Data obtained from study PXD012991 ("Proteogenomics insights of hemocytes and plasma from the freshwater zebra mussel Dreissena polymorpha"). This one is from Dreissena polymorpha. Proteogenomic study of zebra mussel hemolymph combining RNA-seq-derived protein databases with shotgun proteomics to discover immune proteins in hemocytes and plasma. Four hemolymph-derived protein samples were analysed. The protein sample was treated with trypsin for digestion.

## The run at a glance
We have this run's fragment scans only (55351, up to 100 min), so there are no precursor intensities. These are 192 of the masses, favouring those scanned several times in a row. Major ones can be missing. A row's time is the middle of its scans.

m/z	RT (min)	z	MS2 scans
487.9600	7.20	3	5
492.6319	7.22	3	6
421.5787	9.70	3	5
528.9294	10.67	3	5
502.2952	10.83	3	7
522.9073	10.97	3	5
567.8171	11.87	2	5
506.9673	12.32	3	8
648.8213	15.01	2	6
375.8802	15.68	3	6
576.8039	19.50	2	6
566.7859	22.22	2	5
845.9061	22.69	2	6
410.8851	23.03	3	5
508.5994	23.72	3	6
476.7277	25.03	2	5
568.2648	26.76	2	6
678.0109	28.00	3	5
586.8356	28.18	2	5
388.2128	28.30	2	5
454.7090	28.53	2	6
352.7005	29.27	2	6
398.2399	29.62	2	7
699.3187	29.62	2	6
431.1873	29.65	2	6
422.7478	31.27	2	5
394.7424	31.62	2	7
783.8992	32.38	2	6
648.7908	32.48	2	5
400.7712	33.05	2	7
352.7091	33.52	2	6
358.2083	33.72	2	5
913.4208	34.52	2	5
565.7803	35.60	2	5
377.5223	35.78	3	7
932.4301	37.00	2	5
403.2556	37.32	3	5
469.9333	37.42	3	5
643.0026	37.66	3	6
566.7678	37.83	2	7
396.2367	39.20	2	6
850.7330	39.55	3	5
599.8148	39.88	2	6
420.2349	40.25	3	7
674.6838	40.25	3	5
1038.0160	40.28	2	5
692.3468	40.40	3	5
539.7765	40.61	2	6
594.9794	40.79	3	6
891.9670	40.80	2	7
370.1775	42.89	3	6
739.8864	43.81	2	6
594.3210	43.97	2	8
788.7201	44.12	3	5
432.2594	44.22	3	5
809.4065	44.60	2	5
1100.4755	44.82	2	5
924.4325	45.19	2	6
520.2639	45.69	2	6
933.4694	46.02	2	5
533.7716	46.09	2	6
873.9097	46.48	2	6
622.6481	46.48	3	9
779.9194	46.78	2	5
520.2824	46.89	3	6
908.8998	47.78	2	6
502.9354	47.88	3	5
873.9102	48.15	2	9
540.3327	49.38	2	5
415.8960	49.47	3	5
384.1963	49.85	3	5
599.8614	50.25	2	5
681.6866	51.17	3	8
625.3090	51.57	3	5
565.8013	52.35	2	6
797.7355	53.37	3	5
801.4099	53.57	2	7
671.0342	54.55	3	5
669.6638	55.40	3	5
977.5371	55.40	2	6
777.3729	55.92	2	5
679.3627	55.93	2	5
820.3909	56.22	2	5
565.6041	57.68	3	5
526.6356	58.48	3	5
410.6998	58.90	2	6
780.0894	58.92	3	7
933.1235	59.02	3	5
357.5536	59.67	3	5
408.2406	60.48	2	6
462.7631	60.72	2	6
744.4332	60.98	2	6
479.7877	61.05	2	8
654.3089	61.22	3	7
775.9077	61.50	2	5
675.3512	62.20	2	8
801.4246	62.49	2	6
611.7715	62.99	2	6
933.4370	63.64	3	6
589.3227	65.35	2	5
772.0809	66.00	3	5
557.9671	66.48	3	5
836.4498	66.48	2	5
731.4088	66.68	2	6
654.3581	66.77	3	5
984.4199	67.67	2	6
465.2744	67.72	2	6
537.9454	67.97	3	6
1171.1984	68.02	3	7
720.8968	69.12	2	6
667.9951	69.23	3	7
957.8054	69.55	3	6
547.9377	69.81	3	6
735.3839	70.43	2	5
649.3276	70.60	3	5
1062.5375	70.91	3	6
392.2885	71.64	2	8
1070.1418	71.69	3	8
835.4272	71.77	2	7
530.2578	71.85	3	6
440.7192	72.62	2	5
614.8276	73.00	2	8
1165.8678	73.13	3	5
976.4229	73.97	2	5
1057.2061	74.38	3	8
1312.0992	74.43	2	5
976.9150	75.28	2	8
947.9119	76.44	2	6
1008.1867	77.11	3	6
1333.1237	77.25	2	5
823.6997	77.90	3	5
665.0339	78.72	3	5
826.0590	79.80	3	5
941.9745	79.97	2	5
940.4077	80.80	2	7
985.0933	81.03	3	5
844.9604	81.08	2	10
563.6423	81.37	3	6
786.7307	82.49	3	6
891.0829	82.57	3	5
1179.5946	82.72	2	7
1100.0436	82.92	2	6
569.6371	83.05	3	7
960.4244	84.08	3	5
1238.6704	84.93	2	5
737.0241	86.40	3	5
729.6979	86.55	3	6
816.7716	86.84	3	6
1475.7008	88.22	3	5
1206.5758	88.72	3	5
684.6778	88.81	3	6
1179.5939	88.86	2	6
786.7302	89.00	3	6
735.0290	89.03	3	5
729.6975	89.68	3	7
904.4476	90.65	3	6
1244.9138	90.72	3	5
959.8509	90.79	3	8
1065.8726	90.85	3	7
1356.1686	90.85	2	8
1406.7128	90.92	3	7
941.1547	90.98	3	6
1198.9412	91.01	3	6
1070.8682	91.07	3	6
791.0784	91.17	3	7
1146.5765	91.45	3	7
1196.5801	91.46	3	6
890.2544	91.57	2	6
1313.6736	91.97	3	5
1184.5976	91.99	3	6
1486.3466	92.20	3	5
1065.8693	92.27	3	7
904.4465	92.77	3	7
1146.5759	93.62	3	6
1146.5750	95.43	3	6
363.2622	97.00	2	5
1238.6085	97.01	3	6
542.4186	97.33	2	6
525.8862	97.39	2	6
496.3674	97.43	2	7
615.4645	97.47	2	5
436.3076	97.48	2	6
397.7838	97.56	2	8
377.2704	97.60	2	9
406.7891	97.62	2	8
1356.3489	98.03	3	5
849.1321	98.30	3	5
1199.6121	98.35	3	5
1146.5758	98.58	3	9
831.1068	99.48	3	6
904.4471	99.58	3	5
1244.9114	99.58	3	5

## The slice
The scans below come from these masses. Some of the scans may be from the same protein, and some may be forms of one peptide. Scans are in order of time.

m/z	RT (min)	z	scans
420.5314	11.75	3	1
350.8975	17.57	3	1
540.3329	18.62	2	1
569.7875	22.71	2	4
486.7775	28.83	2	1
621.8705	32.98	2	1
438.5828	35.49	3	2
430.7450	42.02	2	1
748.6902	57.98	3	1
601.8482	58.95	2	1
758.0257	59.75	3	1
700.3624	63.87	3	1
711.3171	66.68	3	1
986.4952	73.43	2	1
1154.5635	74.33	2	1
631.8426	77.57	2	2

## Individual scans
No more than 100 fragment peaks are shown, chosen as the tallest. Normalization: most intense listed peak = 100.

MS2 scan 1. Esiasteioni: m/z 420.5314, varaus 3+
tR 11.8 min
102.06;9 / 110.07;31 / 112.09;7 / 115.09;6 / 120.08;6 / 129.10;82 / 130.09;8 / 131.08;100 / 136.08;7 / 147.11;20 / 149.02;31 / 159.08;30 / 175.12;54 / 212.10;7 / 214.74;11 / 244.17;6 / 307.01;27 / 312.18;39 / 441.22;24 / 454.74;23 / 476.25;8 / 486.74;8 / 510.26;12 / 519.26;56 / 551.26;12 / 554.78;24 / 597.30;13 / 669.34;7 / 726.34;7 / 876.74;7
Best match: SAEM[+15.9949]RLDEHR
Est. probability: 99%
Ion assignments: imm. E at 102.06; imm. H at 110.07; imm. R-17 at 112.09; a2 at 131.08; b2 at 159.08; y1 at 175.12; y2 at 312.18; y3 at 441.22; y7-64^2+ at 454.74; y7^2+ at 486.74; y8-64^2+ at 519.26; y8^2+ at 551.26; y5 at 669.34

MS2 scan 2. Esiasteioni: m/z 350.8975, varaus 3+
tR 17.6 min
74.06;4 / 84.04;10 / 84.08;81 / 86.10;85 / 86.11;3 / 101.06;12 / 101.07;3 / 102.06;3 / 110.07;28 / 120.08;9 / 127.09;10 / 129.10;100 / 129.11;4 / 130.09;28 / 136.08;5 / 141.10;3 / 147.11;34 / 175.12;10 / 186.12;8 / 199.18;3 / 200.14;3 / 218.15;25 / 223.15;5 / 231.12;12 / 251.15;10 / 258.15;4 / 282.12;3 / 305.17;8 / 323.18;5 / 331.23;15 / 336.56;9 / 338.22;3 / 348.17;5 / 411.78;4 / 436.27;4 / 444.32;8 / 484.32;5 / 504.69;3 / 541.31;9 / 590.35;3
Best match: no reliable match

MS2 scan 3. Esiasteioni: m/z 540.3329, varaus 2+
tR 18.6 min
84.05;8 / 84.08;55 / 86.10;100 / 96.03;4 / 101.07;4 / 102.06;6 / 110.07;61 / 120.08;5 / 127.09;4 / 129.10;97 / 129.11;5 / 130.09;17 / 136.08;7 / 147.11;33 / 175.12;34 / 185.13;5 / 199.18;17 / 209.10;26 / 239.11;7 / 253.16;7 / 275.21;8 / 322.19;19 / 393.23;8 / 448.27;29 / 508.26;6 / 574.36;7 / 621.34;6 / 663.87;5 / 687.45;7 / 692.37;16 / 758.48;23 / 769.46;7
Best match: LAHAIGEIKK
Est. probability: 99%
Ion assignments: imm. E-18 at 84.05; imm. K-17 at 84.08; imm. L/I at 86.10; imm. E at 102.06; imm. H at 110.07; y1-18 at 129.10; y1-17 at 130.09; y1 at 147.11; b2 at 185.13; AH internal at 209.10; y2 at 275.21; b3 at 322.19; b4 at 393.23; y8^2+ at 448.27; y5 at 574.36; y6 at 687.45; b7 at 692.37; y7 at 758.48

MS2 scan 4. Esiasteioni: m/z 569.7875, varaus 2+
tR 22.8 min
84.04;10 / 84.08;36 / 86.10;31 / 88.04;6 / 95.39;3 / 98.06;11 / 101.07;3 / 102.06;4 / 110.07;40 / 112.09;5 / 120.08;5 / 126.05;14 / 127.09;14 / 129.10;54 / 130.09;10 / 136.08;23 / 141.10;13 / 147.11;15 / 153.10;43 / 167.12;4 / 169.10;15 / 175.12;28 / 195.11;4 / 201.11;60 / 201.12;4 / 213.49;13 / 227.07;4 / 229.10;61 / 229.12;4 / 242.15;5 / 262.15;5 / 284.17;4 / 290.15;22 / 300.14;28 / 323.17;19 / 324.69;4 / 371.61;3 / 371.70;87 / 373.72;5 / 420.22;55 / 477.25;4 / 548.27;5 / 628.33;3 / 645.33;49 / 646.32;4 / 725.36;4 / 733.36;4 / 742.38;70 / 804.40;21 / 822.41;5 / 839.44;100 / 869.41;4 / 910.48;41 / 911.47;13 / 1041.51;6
Best match: PMAPPPSAQSR
Est. probability: 99%
Ion assignments: imm. Q-17 at 84.04; imm. Q at 101.07; imm. R-17 at 112.09; AP-28 internal at 141.10; PP-28 internal at 167.12; AP internal at 169.10; y1 at 175.12; PP internal at 195.11; a2 at 201.11; b2 at 229.10; y2 at 262.15; b3 at 300.14; y6^2+ at 323.17; y7^2+ at 371.70; y8^2+ at 420.22; y5 at 548.27; y6 at 645.33; y7-17 at 725.36; y7 at 742.38; y8-17 at 822.41; y8 at 839.44; y9 at 910.48; y10 at 1041.51

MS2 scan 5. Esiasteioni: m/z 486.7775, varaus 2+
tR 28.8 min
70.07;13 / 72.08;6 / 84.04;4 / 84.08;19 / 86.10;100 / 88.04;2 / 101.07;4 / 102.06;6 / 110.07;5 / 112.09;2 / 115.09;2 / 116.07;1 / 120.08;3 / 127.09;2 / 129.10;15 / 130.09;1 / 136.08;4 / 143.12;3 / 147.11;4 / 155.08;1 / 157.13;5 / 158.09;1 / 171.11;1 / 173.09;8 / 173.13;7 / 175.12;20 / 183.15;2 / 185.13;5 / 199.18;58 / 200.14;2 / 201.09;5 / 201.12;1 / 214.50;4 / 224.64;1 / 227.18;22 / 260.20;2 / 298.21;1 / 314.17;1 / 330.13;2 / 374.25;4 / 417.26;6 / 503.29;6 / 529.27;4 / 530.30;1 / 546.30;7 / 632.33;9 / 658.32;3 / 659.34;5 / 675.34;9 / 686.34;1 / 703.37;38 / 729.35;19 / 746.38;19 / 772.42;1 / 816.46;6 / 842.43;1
Best match: LLAEEAK[+43.0058]R
Est. probability: 85%
Ion assignments: imm. E-18 at 84.04; imm. L/I at 86.10; imm. E at 102.06; imm. R-17 at 112.09; LA-28 internal at 157.13; y1-17 at 158.09; AE-28 internal at 173.09; y1 at 175.12; LA internal at 185.13; a2 at 199.18; AE internal at 201.09; b2 at 227.18; b3 at 298.21; LAE internal at 314.17; AEE internal at 330.13; y3 at 417.26; y4-17 at 529.27; y4 at 546.30; y5-17 at 658.32; y5 at 675.34; y6-17 at 729.35; y6 at 746.38; y7-17 at 842.43

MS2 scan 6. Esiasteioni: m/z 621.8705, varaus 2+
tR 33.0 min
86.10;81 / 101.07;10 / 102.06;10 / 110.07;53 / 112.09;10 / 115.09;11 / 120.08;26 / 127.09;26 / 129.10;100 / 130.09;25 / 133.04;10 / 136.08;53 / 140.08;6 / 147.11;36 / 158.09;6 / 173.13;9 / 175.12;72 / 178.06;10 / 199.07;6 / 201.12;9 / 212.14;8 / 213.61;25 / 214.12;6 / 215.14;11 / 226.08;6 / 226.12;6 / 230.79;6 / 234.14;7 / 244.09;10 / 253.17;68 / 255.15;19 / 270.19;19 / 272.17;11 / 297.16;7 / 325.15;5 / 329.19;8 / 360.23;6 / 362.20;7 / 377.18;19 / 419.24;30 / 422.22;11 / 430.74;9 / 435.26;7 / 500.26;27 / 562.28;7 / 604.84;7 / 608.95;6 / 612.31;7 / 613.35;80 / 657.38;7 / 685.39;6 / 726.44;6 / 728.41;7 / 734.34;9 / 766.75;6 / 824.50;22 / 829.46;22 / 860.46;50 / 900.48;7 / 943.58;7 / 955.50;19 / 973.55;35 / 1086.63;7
Best match: IRIPSKEFPR
Est. probability: 98%
Ion assignments: imm. L/I at 86.10; imm. E at 102.06; imm. R-17 at 112.09; imm. F at 120.08; y1-17 at 158.09; y1 at 175.12; b2-17 at 253.17; y2-17 at 255.15; b2 at 270.19; y2 at 272.17; y3 at 419.24; y7-17^2+ at 422.22; y7^2+ at 430.74; prec-17^2+ at 613.35; b7 at 824.50; y7 at 860.46; y8 at 973.55

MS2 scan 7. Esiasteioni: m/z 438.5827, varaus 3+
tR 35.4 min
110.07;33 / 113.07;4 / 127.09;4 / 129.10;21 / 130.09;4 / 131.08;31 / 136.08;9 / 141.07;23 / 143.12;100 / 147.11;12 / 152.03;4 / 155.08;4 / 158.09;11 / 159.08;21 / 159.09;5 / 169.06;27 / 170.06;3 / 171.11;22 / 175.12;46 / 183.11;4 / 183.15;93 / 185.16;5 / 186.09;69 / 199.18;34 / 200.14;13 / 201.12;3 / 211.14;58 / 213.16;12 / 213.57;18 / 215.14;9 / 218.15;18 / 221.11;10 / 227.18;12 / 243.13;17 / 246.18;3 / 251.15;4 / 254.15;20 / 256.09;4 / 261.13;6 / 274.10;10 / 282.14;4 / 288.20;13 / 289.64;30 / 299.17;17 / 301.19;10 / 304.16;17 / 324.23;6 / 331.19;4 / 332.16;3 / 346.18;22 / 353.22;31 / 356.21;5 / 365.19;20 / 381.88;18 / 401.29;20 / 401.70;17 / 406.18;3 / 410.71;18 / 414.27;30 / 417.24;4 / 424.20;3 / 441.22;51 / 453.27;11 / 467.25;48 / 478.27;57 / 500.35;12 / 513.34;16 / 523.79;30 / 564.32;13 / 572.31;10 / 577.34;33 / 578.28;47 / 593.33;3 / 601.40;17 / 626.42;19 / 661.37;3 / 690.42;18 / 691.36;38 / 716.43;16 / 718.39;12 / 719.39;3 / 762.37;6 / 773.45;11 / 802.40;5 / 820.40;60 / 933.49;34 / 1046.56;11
Best match: AVPLIELHHER
Est. probability: 99%
Ion assignments: imm. H at 110.07; a2 at 143.12; y1-17 at 158.09; b2 at 171.11; y1 at 175.12; y3^2+ at 221.11; y4^2+ at 289.64; y2 at 304.16; PLI internal at 324.23; y5^2+ at 346.18; LIE internal at 356.21; y9^3+ at 381.88; y6-18^2+ at 401.70; y6^2+ at 410.71; y3-17 at 424.20; y3 at 441.22; PLIE internal at 453.27; y7^2+ at 467.25; y8^2+ at 523.79; y9^2+ at 572.31; y4 at 578.28; y5 at 691.36; y6-18 at 802.40; y6 at 820.40; y7 at 933.49; y8 at 1046.56

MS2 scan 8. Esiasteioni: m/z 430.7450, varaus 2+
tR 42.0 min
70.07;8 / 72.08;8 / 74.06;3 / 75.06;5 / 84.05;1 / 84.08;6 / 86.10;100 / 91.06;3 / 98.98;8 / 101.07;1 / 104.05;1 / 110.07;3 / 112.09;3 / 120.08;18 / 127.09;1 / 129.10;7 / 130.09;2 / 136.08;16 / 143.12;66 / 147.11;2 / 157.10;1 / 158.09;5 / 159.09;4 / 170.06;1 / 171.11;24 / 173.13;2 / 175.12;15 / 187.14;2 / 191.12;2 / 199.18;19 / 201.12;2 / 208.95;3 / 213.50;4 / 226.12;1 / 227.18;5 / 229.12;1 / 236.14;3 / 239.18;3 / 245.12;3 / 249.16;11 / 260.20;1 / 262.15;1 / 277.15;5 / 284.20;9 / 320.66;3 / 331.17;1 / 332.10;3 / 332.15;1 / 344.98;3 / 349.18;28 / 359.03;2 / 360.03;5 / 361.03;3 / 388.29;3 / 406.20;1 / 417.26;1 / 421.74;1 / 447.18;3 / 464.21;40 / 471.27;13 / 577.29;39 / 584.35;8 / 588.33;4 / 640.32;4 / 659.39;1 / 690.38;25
Best match: GILLDSSR
Est. probability: 99%
Ion assignments: imm. L/I at 86.10; imm. R-17 at 112.09; a2 at 143.12; y1-17 at 158.09; b2 at 171.11; y1 at 175.12; IL-28 internal at 199.18; LD-28 internal at 201.12; IL internal at 227.18; LD internal at 229.12; y2-17 at 245.12; y2 at 262.15; b3 at 284.20; y3-18 at 331.17; y3-17 at 332.15; y3 at 349.18; prec-18^2+ at 421.74; y4-17 at 447.18; y4 at 464.21; y5 at 577.29; y6 at 690.38

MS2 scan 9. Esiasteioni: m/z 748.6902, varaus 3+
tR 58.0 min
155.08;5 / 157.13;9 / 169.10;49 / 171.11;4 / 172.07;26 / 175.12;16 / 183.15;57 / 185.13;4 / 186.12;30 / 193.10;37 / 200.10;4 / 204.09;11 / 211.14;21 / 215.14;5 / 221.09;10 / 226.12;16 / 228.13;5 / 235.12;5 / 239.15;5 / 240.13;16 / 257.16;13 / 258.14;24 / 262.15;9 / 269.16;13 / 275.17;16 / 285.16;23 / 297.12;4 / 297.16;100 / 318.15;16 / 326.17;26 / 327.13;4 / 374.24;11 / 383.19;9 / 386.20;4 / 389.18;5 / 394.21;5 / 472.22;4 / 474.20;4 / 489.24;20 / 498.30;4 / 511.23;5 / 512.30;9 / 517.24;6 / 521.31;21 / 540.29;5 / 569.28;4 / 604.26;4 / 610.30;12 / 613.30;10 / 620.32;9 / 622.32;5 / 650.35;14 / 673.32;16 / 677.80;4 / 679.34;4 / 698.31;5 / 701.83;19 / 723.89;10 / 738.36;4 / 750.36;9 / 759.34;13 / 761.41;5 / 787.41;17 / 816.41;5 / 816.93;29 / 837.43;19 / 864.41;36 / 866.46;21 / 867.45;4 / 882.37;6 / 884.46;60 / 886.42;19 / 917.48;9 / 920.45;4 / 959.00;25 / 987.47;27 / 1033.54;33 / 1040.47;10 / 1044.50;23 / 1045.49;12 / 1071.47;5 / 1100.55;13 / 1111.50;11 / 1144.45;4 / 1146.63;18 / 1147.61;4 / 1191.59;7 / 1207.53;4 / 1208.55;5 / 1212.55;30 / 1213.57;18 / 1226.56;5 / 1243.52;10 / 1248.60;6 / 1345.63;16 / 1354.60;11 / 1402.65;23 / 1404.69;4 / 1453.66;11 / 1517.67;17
Best match: GYPAQPIDGPGFC[+57.0215]PHEFVQK
Est. probability: 99%
Ion assignments: a2 at 193.10; b2 at 221.09; y2-18 at 257.16; y2-17 at 258.14; y2 at 275.17; PAQ internal at 297.16; b3 at 318.15; PID internal at 326.17; DGPG internal at 327.13; y3 at 374.24; PIDG internal at 383.19; b4 at 389.18; y6^2+ at 394.21; a5 at 489.24; PHEF internal at 511.23; b5 at 517.24; y4 at 521.31; PHEFV internal at 610.30; PAQPID internal at 622.32; y5 at 650.35; y11^2+ at 673.32; y12^2+ at 701.83; PHEFVQ internal at 738.36; y13^2+ at 759.34; y6 at 787.41; y15^2+ at 864.41; y7-18 at 866.46; y7-17 at 867.45; y7 at 884.46; b19-18^2+ at 1040.47; y8 at 1044.50; y10 at 1248.60; y11 at 1345.63; y12 at 1402.65; y13 at 1517.67
Probable second peptide in the scan: NGITADNLEQMYK, charge 2, m/z 748.86; its peaks: b2 at 172.07; b3 at 285.16; b4 at 386.20; y5 at 698.31; y9 at 1111.50; y10 at 1212.55

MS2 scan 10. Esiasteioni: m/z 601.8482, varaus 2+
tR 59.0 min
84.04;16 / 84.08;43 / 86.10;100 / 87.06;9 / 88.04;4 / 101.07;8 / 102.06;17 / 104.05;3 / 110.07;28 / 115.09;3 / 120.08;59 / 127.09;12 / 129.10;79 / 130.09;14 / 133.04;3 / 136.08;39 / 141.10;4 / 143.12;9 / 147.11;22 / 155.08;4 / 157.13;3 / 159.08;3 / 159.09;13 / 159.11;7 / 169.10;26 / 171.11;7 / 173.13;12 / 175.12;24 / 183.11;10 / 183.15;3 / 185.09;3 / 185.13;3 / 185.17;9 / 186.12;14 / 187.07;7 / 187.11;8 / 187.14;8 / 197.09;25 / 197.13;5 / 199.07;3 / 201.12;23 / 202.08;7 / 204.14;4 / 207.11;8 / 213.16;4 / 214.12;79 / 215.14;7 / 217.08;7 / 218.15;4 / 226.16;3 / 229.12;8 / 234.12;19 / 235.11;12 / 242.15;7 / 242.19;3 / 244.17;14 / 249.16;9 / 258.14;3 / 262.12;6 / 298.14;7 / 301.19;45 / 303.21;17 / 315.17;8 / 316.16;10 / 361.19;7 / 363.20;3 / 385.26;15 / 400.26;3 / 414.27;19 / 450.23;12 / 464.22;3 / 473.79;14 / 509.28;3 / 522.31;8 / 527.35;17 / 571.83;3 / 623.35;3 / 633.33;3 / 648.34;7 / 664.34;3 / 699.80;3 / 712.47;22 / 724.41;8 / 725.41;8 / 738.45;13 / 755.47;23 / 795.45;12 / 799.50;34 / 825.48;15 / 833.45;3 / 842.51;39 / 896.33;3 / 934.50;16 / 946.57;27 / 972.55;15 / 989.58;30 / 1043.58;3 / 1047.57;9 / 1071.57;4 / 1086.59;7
Best match: VNFSGK[+43.0058]LLGPK
Est. probability: 90%
Ion assignments: imm. K-17 at 84.08; imm. L/I at 86.10; imm. N at 87.06; imm. F at 120.08; y1-18 at 129.10; y1-17 at 130.09; y1 at 147.11; a2 at 186.12; b2-17 at 197.09; b2 at 214.12; y2-18 at 226.16; y2 at 244.17; y3 at 301.19; SGK[+43.0058] internal at 316.16; b3 at 361.19; y4 at 414.27; y5 at 527.35; y7-17 at 738.45; y7 at 755.47; y8-17 at 825.48; y8 at 842.51; y9-17 at 972.55; y9 at 989.58; y10-17 at 1086.59

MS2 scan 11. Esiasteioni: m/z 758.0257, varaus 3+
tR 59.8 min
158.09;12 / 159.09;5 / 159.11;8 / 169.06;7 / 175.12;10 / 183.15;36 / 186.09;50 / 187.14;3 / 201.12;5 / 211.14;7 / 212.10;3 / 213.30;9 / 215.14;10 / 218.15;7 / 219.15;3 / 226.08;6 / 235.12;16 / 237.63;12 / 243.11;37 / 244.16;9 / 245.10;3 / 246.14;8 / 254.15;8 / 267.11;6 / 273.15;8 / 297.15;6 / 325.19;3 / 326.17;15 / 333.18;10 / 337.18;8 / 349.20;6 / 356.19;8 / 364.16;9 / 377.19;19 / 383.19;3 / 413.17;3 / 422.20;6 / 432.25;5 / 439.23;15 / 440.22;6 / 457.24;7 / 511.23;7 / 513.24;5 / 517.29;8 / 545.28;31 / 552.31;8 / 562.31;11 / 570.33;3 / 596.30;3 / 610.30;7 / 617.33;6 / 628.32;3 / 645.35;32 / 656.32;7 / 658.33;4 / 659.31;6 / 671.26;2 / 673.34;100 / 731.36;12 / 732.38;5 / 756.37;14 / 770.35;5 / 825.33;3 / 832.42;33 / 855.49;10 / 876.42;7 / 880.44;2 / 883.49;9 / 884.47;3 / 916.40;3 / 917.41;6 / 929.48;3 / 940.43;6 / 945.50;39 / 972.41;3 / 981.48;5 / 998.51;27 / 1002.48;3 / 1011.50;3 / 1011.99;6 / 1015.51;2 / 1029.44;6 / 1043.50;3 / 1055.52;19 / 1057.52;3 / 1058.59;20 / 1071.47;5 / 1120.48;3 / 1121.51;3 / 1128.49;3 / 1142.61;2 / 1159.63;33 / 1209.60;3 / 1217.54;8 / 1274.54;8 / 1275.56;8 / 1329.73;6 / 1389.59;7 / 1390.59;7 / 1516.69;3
Best match: RGYPAQPIDGPGFC[+57.0215]PHEFVQ
Est. probability: 99%
Ion assignments: GPG internal at 212.10; b4^2+ at 237.63; y2 at 246.14; b5^2+ at 273.15; PAQ internal at 297.15; b6^2+ at 337.18; a3 at 349.20; PHE internal at 364.16; b3 at 377.19; PIDG internal at 383.19; PHEF internal at 511.23; HEFV internal at 513.24; a5 at 517.29; b5 at 545.28; b12-18^2+ at 596.30; PHEFV internal at 610.30; a6 at 645.35; b6-17 at 656.32; y5 at 659.31; b6 at 673.34; y6 at 756.37; b8 at 883.49; y7 at 916.40; b17^2+ at 940.43; b9-17 at 981.48; b9 at 998.51; b10 at 1055.52; y9 at 1120.48; b12 at 1209.60; y10 at 1217.54; y11 at 1274.54; y12 at 1389.59; y12 13C at 1390.59; b14 at 1516.69

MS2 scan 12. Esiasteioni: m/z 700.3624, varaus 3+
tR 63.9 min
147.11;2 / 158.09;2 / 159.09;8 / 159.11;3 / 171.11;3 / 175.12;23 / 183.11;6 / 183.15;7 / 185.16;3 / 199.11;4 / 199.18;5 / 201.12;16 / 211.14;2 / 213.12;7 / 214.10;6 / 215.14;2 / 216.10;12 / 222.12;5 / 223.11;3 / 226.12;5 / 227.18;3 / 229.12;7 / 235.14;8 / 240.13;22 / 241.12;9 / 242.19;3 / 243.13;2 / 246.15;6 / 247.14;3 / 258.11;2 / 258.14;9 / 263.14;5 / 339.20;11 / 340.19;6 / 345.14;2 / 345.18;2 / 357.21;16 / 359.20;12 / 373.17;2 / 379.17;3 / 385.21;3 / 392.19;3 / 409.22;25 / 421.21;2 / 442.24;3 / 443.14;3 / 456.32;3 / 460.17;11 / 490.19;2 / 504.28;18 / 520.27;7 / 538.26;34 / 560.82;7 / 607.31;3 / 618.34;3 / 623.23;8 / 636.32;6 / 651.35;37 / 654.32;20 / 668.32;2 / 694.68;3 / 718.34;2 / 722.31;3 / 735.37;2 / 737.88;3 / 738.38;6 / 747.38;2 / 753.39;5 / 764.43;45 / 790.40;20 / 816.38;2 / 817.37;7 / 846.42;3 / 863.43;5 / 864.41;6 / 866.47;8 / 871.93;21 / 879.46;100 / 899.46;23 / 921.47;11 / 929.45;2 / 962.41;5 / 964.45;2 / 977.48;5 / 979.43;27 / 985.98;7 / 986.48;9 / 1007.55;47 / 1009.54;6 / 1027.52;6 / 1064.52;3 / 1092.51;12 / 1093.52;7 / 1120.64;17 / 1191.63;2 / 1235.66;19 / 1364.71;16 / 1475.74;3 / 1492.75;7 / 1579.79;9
Best match: KEVYSQEDIKDLIEYAR
Est. probability: 99%
Ion assignments: y1-17 at 158.09; y1 at 175.12; LI-28 internal at 199.18; EV-28 internal at 201.12; IE-28 internal at 215.14; SQ internal at 216.10; LI internal at 227.18; EV internal at 229.12; VY-28 internal at 235.14; b2-18 at 240.13; b2-17 at 241.12; IK internal at 242.19; IE internal at 243.13; y2 at 246.15; b2 at 258.14; VY internal at 263.14; b3-18 at 339.20; b3-17 at 340.19; SQE internal at 345.14; b3 at 357.21; y3-17 at 392.19; y3 at 409.22; SQED internal at 460.17; y8^2+ at 504.28; b4 at 520.27; y4 at 538.26; y9^2+ at 560.82; b5 at 607.31; y10^2+ at 618.34; y5 at 651.35; b11^2+ at 668.32; prec-17^3+ at 694.68; b6-17 at 718.34; b6 at 735.37; y12-18^2+ at 737.88; y12-17^2+ at 738.38; y6 at 764.43; y13^2+ at 790.40; y14-17^2+ at 863.43; b7 at 864.41; y14^2+ at 871.93; y7 at 879.46; y15^2+ at 921.47; b8-17 at 962.41; y16-17^2+ at 977.48; b8 at 979.43; y16^2+ at 985.98; y16^2+ 13C at 986.48; y8 at 1007.55; a9 at 1064.52; b9 at 1092.51; y9 at 1120.64; y10 at 1235.66; y11 at 1364.71; y12-17 at 1475.74; y12 at 1492.75; y13 at 1579.79

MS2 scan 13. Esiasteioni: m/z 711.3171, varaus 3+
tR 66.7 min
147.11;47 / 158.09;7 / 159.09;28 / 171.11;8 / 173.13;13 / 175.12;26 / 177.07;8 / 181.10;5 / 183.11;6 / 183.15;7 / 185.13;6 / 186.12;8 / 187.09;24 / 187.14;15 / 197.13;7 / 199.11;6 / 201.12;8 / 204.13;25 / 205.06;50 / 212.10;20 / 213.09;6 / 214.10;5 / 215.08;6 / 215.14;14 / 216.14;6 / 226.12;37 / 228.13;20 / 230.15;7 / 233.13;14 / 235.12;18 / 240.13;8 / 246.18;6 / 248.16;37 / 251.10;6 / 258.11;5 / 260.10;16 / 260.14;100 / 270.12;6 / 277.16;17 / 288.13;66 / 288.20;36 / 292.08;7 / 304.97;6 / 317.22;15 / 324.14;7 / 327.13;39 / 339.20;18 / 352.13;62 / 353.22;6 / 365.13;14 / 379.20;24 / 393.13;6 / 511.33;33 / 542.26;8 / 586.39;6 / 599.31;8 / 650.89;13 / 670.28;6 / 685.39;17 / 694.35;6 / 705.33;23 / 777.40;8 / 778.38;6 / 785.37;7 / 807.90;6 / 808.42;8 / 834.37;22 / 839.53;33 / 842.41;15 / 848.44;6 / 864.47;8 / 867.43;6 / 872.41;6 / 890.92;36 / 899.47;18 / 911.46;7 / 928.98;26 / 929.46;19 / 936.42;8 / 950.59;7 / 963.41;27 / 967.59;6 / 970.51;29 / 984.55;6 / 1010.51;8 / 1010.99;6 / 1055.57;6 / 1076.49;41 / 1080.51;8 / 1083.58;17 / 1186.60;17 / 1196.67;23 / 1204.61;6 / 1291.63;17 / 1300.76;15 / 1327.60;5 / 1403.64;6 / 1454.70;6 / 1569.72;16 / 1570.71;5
Best match: M[+15.9949]GFPNDYSKLEEYYMTK
Est. probability: 99%
Ion assignments: y1 at 147.11; a2 at 177.07; y3-18^2+ at 181.10; b2 at 205.06; y2-18 at 230.15; y2 at 248.16; b3-64 at 288.13; a3 at 324.14; PND internal at 327.13; b3 at 352.13; y3 at 379.20; y4 at 542.26; y5 at 705.33; y12^2+ at 785.37; y6 at 834.37; y14^2+ at 890.92; y7 at 963.41; y8 at 1076.49; y9-18 at 1186.60; y9 at 1204.61; y10 at 1291.63; y11 at 1454.70; y12 at 1569.72

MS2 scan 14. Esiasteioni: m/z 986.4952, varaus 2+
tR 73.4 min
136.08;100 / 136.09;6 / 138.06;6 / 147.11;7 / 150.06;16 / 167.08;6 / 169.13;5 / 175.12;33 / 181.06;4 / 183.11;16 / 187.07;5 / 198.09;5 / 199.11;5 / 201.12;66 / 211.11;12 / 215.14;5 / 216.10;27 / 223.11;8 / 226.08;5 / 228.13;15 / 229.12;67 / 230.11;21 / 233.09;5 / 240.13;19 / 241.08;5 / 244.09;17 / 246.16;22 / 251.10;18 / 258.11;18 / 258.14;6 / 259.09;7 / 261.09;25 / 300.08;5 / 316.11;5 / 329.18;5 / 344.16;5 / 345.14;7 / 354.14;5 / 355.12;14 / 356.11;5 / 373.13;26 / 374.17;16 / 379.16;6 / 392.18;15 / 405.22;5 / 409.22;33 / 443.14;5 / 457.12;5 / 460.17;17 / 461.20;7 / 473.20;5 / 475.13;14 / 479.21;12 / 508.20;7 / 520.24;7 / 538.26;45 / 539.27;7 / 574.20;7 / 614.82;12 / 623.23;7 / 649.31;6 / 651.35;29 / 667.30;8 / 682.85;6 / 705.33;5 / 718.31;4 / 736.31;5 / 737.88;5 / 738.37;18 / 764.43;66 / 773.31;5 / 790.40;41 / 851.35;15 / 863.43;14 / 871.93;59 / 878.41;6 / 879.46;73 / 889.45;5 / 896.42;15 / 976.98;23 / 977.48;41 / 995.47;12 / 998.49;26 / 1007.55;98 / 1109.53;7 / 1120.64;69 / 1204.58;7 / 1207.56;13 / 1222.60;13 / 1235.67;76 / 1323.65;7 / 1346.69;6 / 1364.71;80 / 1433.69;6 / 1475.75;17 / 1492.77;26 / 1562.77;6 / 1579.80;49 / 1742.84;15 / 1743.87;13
Best match: EVYSQEDIKDLIEYAR isolated at M+1
Est. probability: 99%
Ion assignments: imm. Y at 136.08; y1 at 175.12; SQ-18 internal at 198.09; a2 at 201.12; b2-18 at 211.11; SQ internal at 216.10; YS-28 internal at 223.11; b2 at 229.12; QE-28 internal at 230.11; YS-18 internal at 233.09; y2 at 246.16; YS internal at 251.10; QE internal at 258.11; SQE internal at 345.14; QED-18 internal at 355.12; QED internal at 373.13; b3-18 at 374.17; YSQ internal at 379.16; b3 at 392.18; y3 at 409.22; SQED internal at 460.17; b4-18 at 461.20; b4 at 479.21; YSQE internal at 508.20; y4-18 at 520.24; y4 at 538.26; y5 at 651.35; y11^2+ at 682.85; b6-18 at 718.31; b6 at 736.31; y12-18^2+ at 737.88; y12-17^2+ at 738.37; y6 at 764.43; y13^2+ at 790.40; b7 at 851.35; y14-17^2+ at 863.43; y14^2+ at 871.93; y7 at 879.46; prec-18^2+ at 976.98; prec-17^2+ at 977.48; y8 at 1007.55; y9 at 1120.64; b10 at 1207.56; y10 at 1235.67; y11-18 at 1346.69; y11 at 1364.71; y12-17 at 1475.75; y12 at 1492.77; b13 at 1562.77; y13 at 1579.80; y14 at 1742.84

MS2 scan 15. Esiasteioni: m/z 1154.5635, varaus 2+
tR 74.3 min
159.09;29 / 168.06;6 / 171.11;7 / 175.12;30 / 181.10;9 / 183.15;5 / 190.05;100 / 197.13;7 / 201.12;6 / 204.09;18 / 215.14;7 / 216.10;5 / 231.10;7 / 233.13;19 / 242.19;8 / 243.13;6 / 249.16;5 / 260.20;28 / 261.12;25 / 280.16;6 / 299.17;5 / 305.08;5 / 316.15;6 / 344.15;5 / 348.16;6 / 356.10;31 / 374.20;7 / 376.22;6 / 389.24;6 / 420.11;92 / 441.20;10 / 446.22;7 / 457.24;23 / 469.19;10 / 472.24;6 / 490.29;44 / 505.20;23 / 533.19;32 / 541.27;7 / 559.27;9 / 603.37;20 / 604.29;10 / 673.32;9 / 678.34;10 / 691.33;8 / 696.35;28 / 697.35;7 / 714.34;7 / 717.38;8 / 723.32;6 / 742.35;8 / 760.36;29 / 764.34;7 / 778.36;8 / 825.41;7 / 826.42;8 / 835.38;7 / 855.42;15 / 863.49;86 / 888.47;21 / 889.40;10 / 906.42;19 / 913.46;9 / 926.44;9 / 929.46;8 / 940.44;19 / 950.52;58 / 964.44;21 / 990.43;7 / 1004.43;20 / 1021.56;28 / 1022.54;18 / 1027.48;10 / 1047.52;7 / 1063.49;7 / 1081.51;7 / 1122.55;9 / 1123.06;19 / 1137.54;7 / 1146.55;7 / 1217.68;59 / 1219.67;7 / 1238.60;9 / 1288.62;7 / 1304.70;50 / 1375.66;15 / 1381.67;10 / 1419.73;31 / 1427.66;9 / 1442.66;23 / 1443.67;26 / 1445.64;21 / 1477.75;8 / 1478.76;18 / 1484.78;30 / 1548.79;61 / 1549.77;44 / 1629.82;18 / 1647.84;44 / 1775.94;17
Best match: [+42.0106]-M[+15.9949]DDIKVEDSPVASPYLTEIK
Est. probability: 99%
Ion assignments: VA internal at 171.11; b1 at 190.05; PV internal at 197.13; LT internal at 215.14; TE internal at 231.10; PY-28 internal at 233.13; y2-18 at 242.19; EI internal at 243.13; y2 at 260.20; PY internal at 261.12; b2 at 305.08; DDI internal at 344.15; y3 at 389.24; b3 at 420.11; b4-64 at 469.19; DDIK internal at 472.24; y4 at 490.29; a4 at 505.20; b4 at 533.19; y5 at 603.37; b6-64 at 696.35; b13^2+ at 723.32; b6-18 at 742.35; b6 at 760.36; y7 at 863.49; y16^2+ at 888.47; b7 at 889.40; y8 at 950.52; b8 at 1004.43; y9 at 1021.56; b19^2+ at 1081.51; y11 at 1217.68; y12 at 1304.70; y13 at 1419.73; b13-18 at 1427.66; b13 at 1445.64; y14 at 1548.79; y15-18 at 1629.82; y15 at 1647.84; y16 at 1775.94

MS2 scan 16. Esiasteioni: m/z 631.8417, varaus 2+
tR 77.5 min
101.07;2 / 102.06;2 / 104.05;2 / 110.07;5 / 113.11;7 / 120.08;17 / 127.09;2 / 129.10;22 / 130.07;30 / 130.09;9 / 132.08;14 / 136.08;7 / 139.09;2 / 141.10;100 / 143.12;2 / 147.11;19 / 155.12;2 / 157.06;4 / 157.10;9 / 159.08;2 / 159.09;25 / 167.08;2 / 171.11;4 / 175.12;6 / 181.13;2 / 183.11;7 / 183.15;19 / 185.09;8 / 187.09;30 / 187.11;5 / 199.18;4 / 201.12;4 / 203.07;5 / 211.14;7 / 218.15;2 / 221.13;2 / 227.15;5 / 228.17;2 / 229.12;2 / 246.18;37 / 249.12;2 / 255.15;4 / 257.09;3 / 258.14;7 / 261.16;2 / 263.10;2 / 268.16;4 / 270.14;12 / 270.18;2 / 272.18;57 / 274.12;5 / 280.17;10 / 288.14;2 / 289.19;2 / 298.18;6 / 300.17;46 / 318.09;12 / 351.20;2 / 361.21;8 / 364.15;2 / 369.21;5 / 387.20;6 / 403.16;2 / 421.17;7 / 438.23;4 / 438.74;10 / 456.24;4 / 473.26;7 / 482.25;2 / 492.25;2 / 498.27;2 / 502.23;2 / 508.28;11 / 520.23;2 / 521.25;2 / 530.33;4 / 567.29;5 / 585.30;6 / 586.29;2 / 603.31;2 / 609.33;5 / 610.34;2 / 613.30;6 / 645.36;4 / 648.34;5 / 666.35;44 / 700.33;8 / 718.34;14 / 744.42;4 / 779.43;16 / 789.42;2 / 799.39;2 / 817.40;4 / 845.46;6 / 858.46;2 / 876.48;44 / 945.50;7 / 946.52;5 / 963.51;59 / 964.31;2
Best match: LWSPIGTFDVK
Est. probability: 99%
Ion assignments: imm. F at 120.08; y1-18 at 129.10; y1-17 at 130.09; IG-28 internal at 143.12; y1 at 147.11; SP-28 internal at 157.10; GT internal at 159.08; imm. W at 159.09; SP-18 internal at 167.08; IG internal at 171.11; PI-28 internal at 183.15; SP internal at 185.09; PI internal at 211.14; TF-28 internal at 221.13; y2-18 at 228.17; y2 at 246.18; TF internal at 249.12; FD internal at 263.10; PIG internal at 268.16; a2 at 272.18; WS internal at 274.12; SPI-18 internal at 280.17; SPI internal at 298.18; b2 at 300.17; y3 at 361.21; TFD internal at 364.15; PIGT internal at 369.21; b3 at 387.20; GTFD internal at 421.17; y8^2+ at 438.74; y9-18^2+ at 473.26; y4 at 508.28; y5 at 609.33; y6-18 at 648.34; y6 at 666.35; y7 at 779.43; y8-18 at 858.46; y8 at 876.48; y9-18 at 945.50; y9 at 963.51

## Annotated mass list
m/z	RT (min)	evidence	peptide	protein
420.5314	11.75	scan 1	SAEM[+15.9949]RLDEHR	Beta-hexosaminidase (A0A9D4MGN2)
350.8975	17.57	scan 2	no label	-
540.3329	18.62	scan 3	LAHAIGEIKK	K Homology domain-containing protein (A0A9D4BAU4)
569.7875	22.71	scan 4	PMAPPPSAQSR	K Homology domain-containing protein (A0A9D4BAU4)
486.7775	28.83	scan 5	LLAEEAK[+43.0058]R	K Homology domain-containing protein (A0A9D4BAU4)
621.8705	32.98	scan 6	IRIPSKEFPR	K Homology domain-containing protein (A0A9D4BAU4)
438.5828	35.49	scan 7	AVPLIELHHER	K Homology domain-containing protein (A0A9D4BAU4)
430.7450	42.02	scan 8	GILLDSSR	Beta-hexosaminidase (A0A9D4MGN2)
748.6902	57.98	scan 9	GYPAQPIDGPGFC[+57.0215]PHEFVQK	Beta-hexosaminidase (A0A9D4MGN2)
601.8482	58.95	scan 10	VNFSGK[+43.0058]LLGPK	K Homology domain-containing protein (A0A9D4BAU4)
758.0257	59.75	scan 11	RGYPAQPIDGPGFC[+57.0215]PHEFVQ	Beta-hexosaminidase (A0A9D4MGN2)
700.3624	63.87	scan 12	KEVYSQEDIKDLIEYAR	Beta-hexosaminidase (A0A9D4MGN2)
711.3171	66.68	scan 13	M[+15.9949]GFPNDYSKLEEYYMTK	Beta-hexosaminidase (A0A9D4MGN2)
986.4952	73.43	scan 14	EVYSQEDIKDLIEYAR isolated at M+1	Beta-hexosaminidase (A0A9D4MGN2)
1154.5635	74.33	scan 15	[+42.0106]-M[+15.9949]DDIKVEDSPVASPYLTEIK	K Homology domain-containing protein (A0A9D4BAU4)
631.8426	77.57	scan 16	LWSPIGTFDVK	Beta-hexosaminidase (A0A9D4MGN2)

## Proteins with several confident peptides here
- Scans 1, 8, 9, 11, 12, 13, 14 and 16: 8 peptides of Beta-hexosaminidase (DPMN_038219, A0A9D4MGN2). These scans cover residues 205-212, 264-280, 375-391, 513-533 and 539-559 of its 559 residues.
- Scans 3, 4, 5, 6, 7, 10 and 15: 7 peptides of K Homology domain-containing protein (DPMN_083149, A0A9D4BAU4). These scans cover residues 1-20, 37-44, 53-63, 71-91, 154-163 and 326-336 of its 626 residues.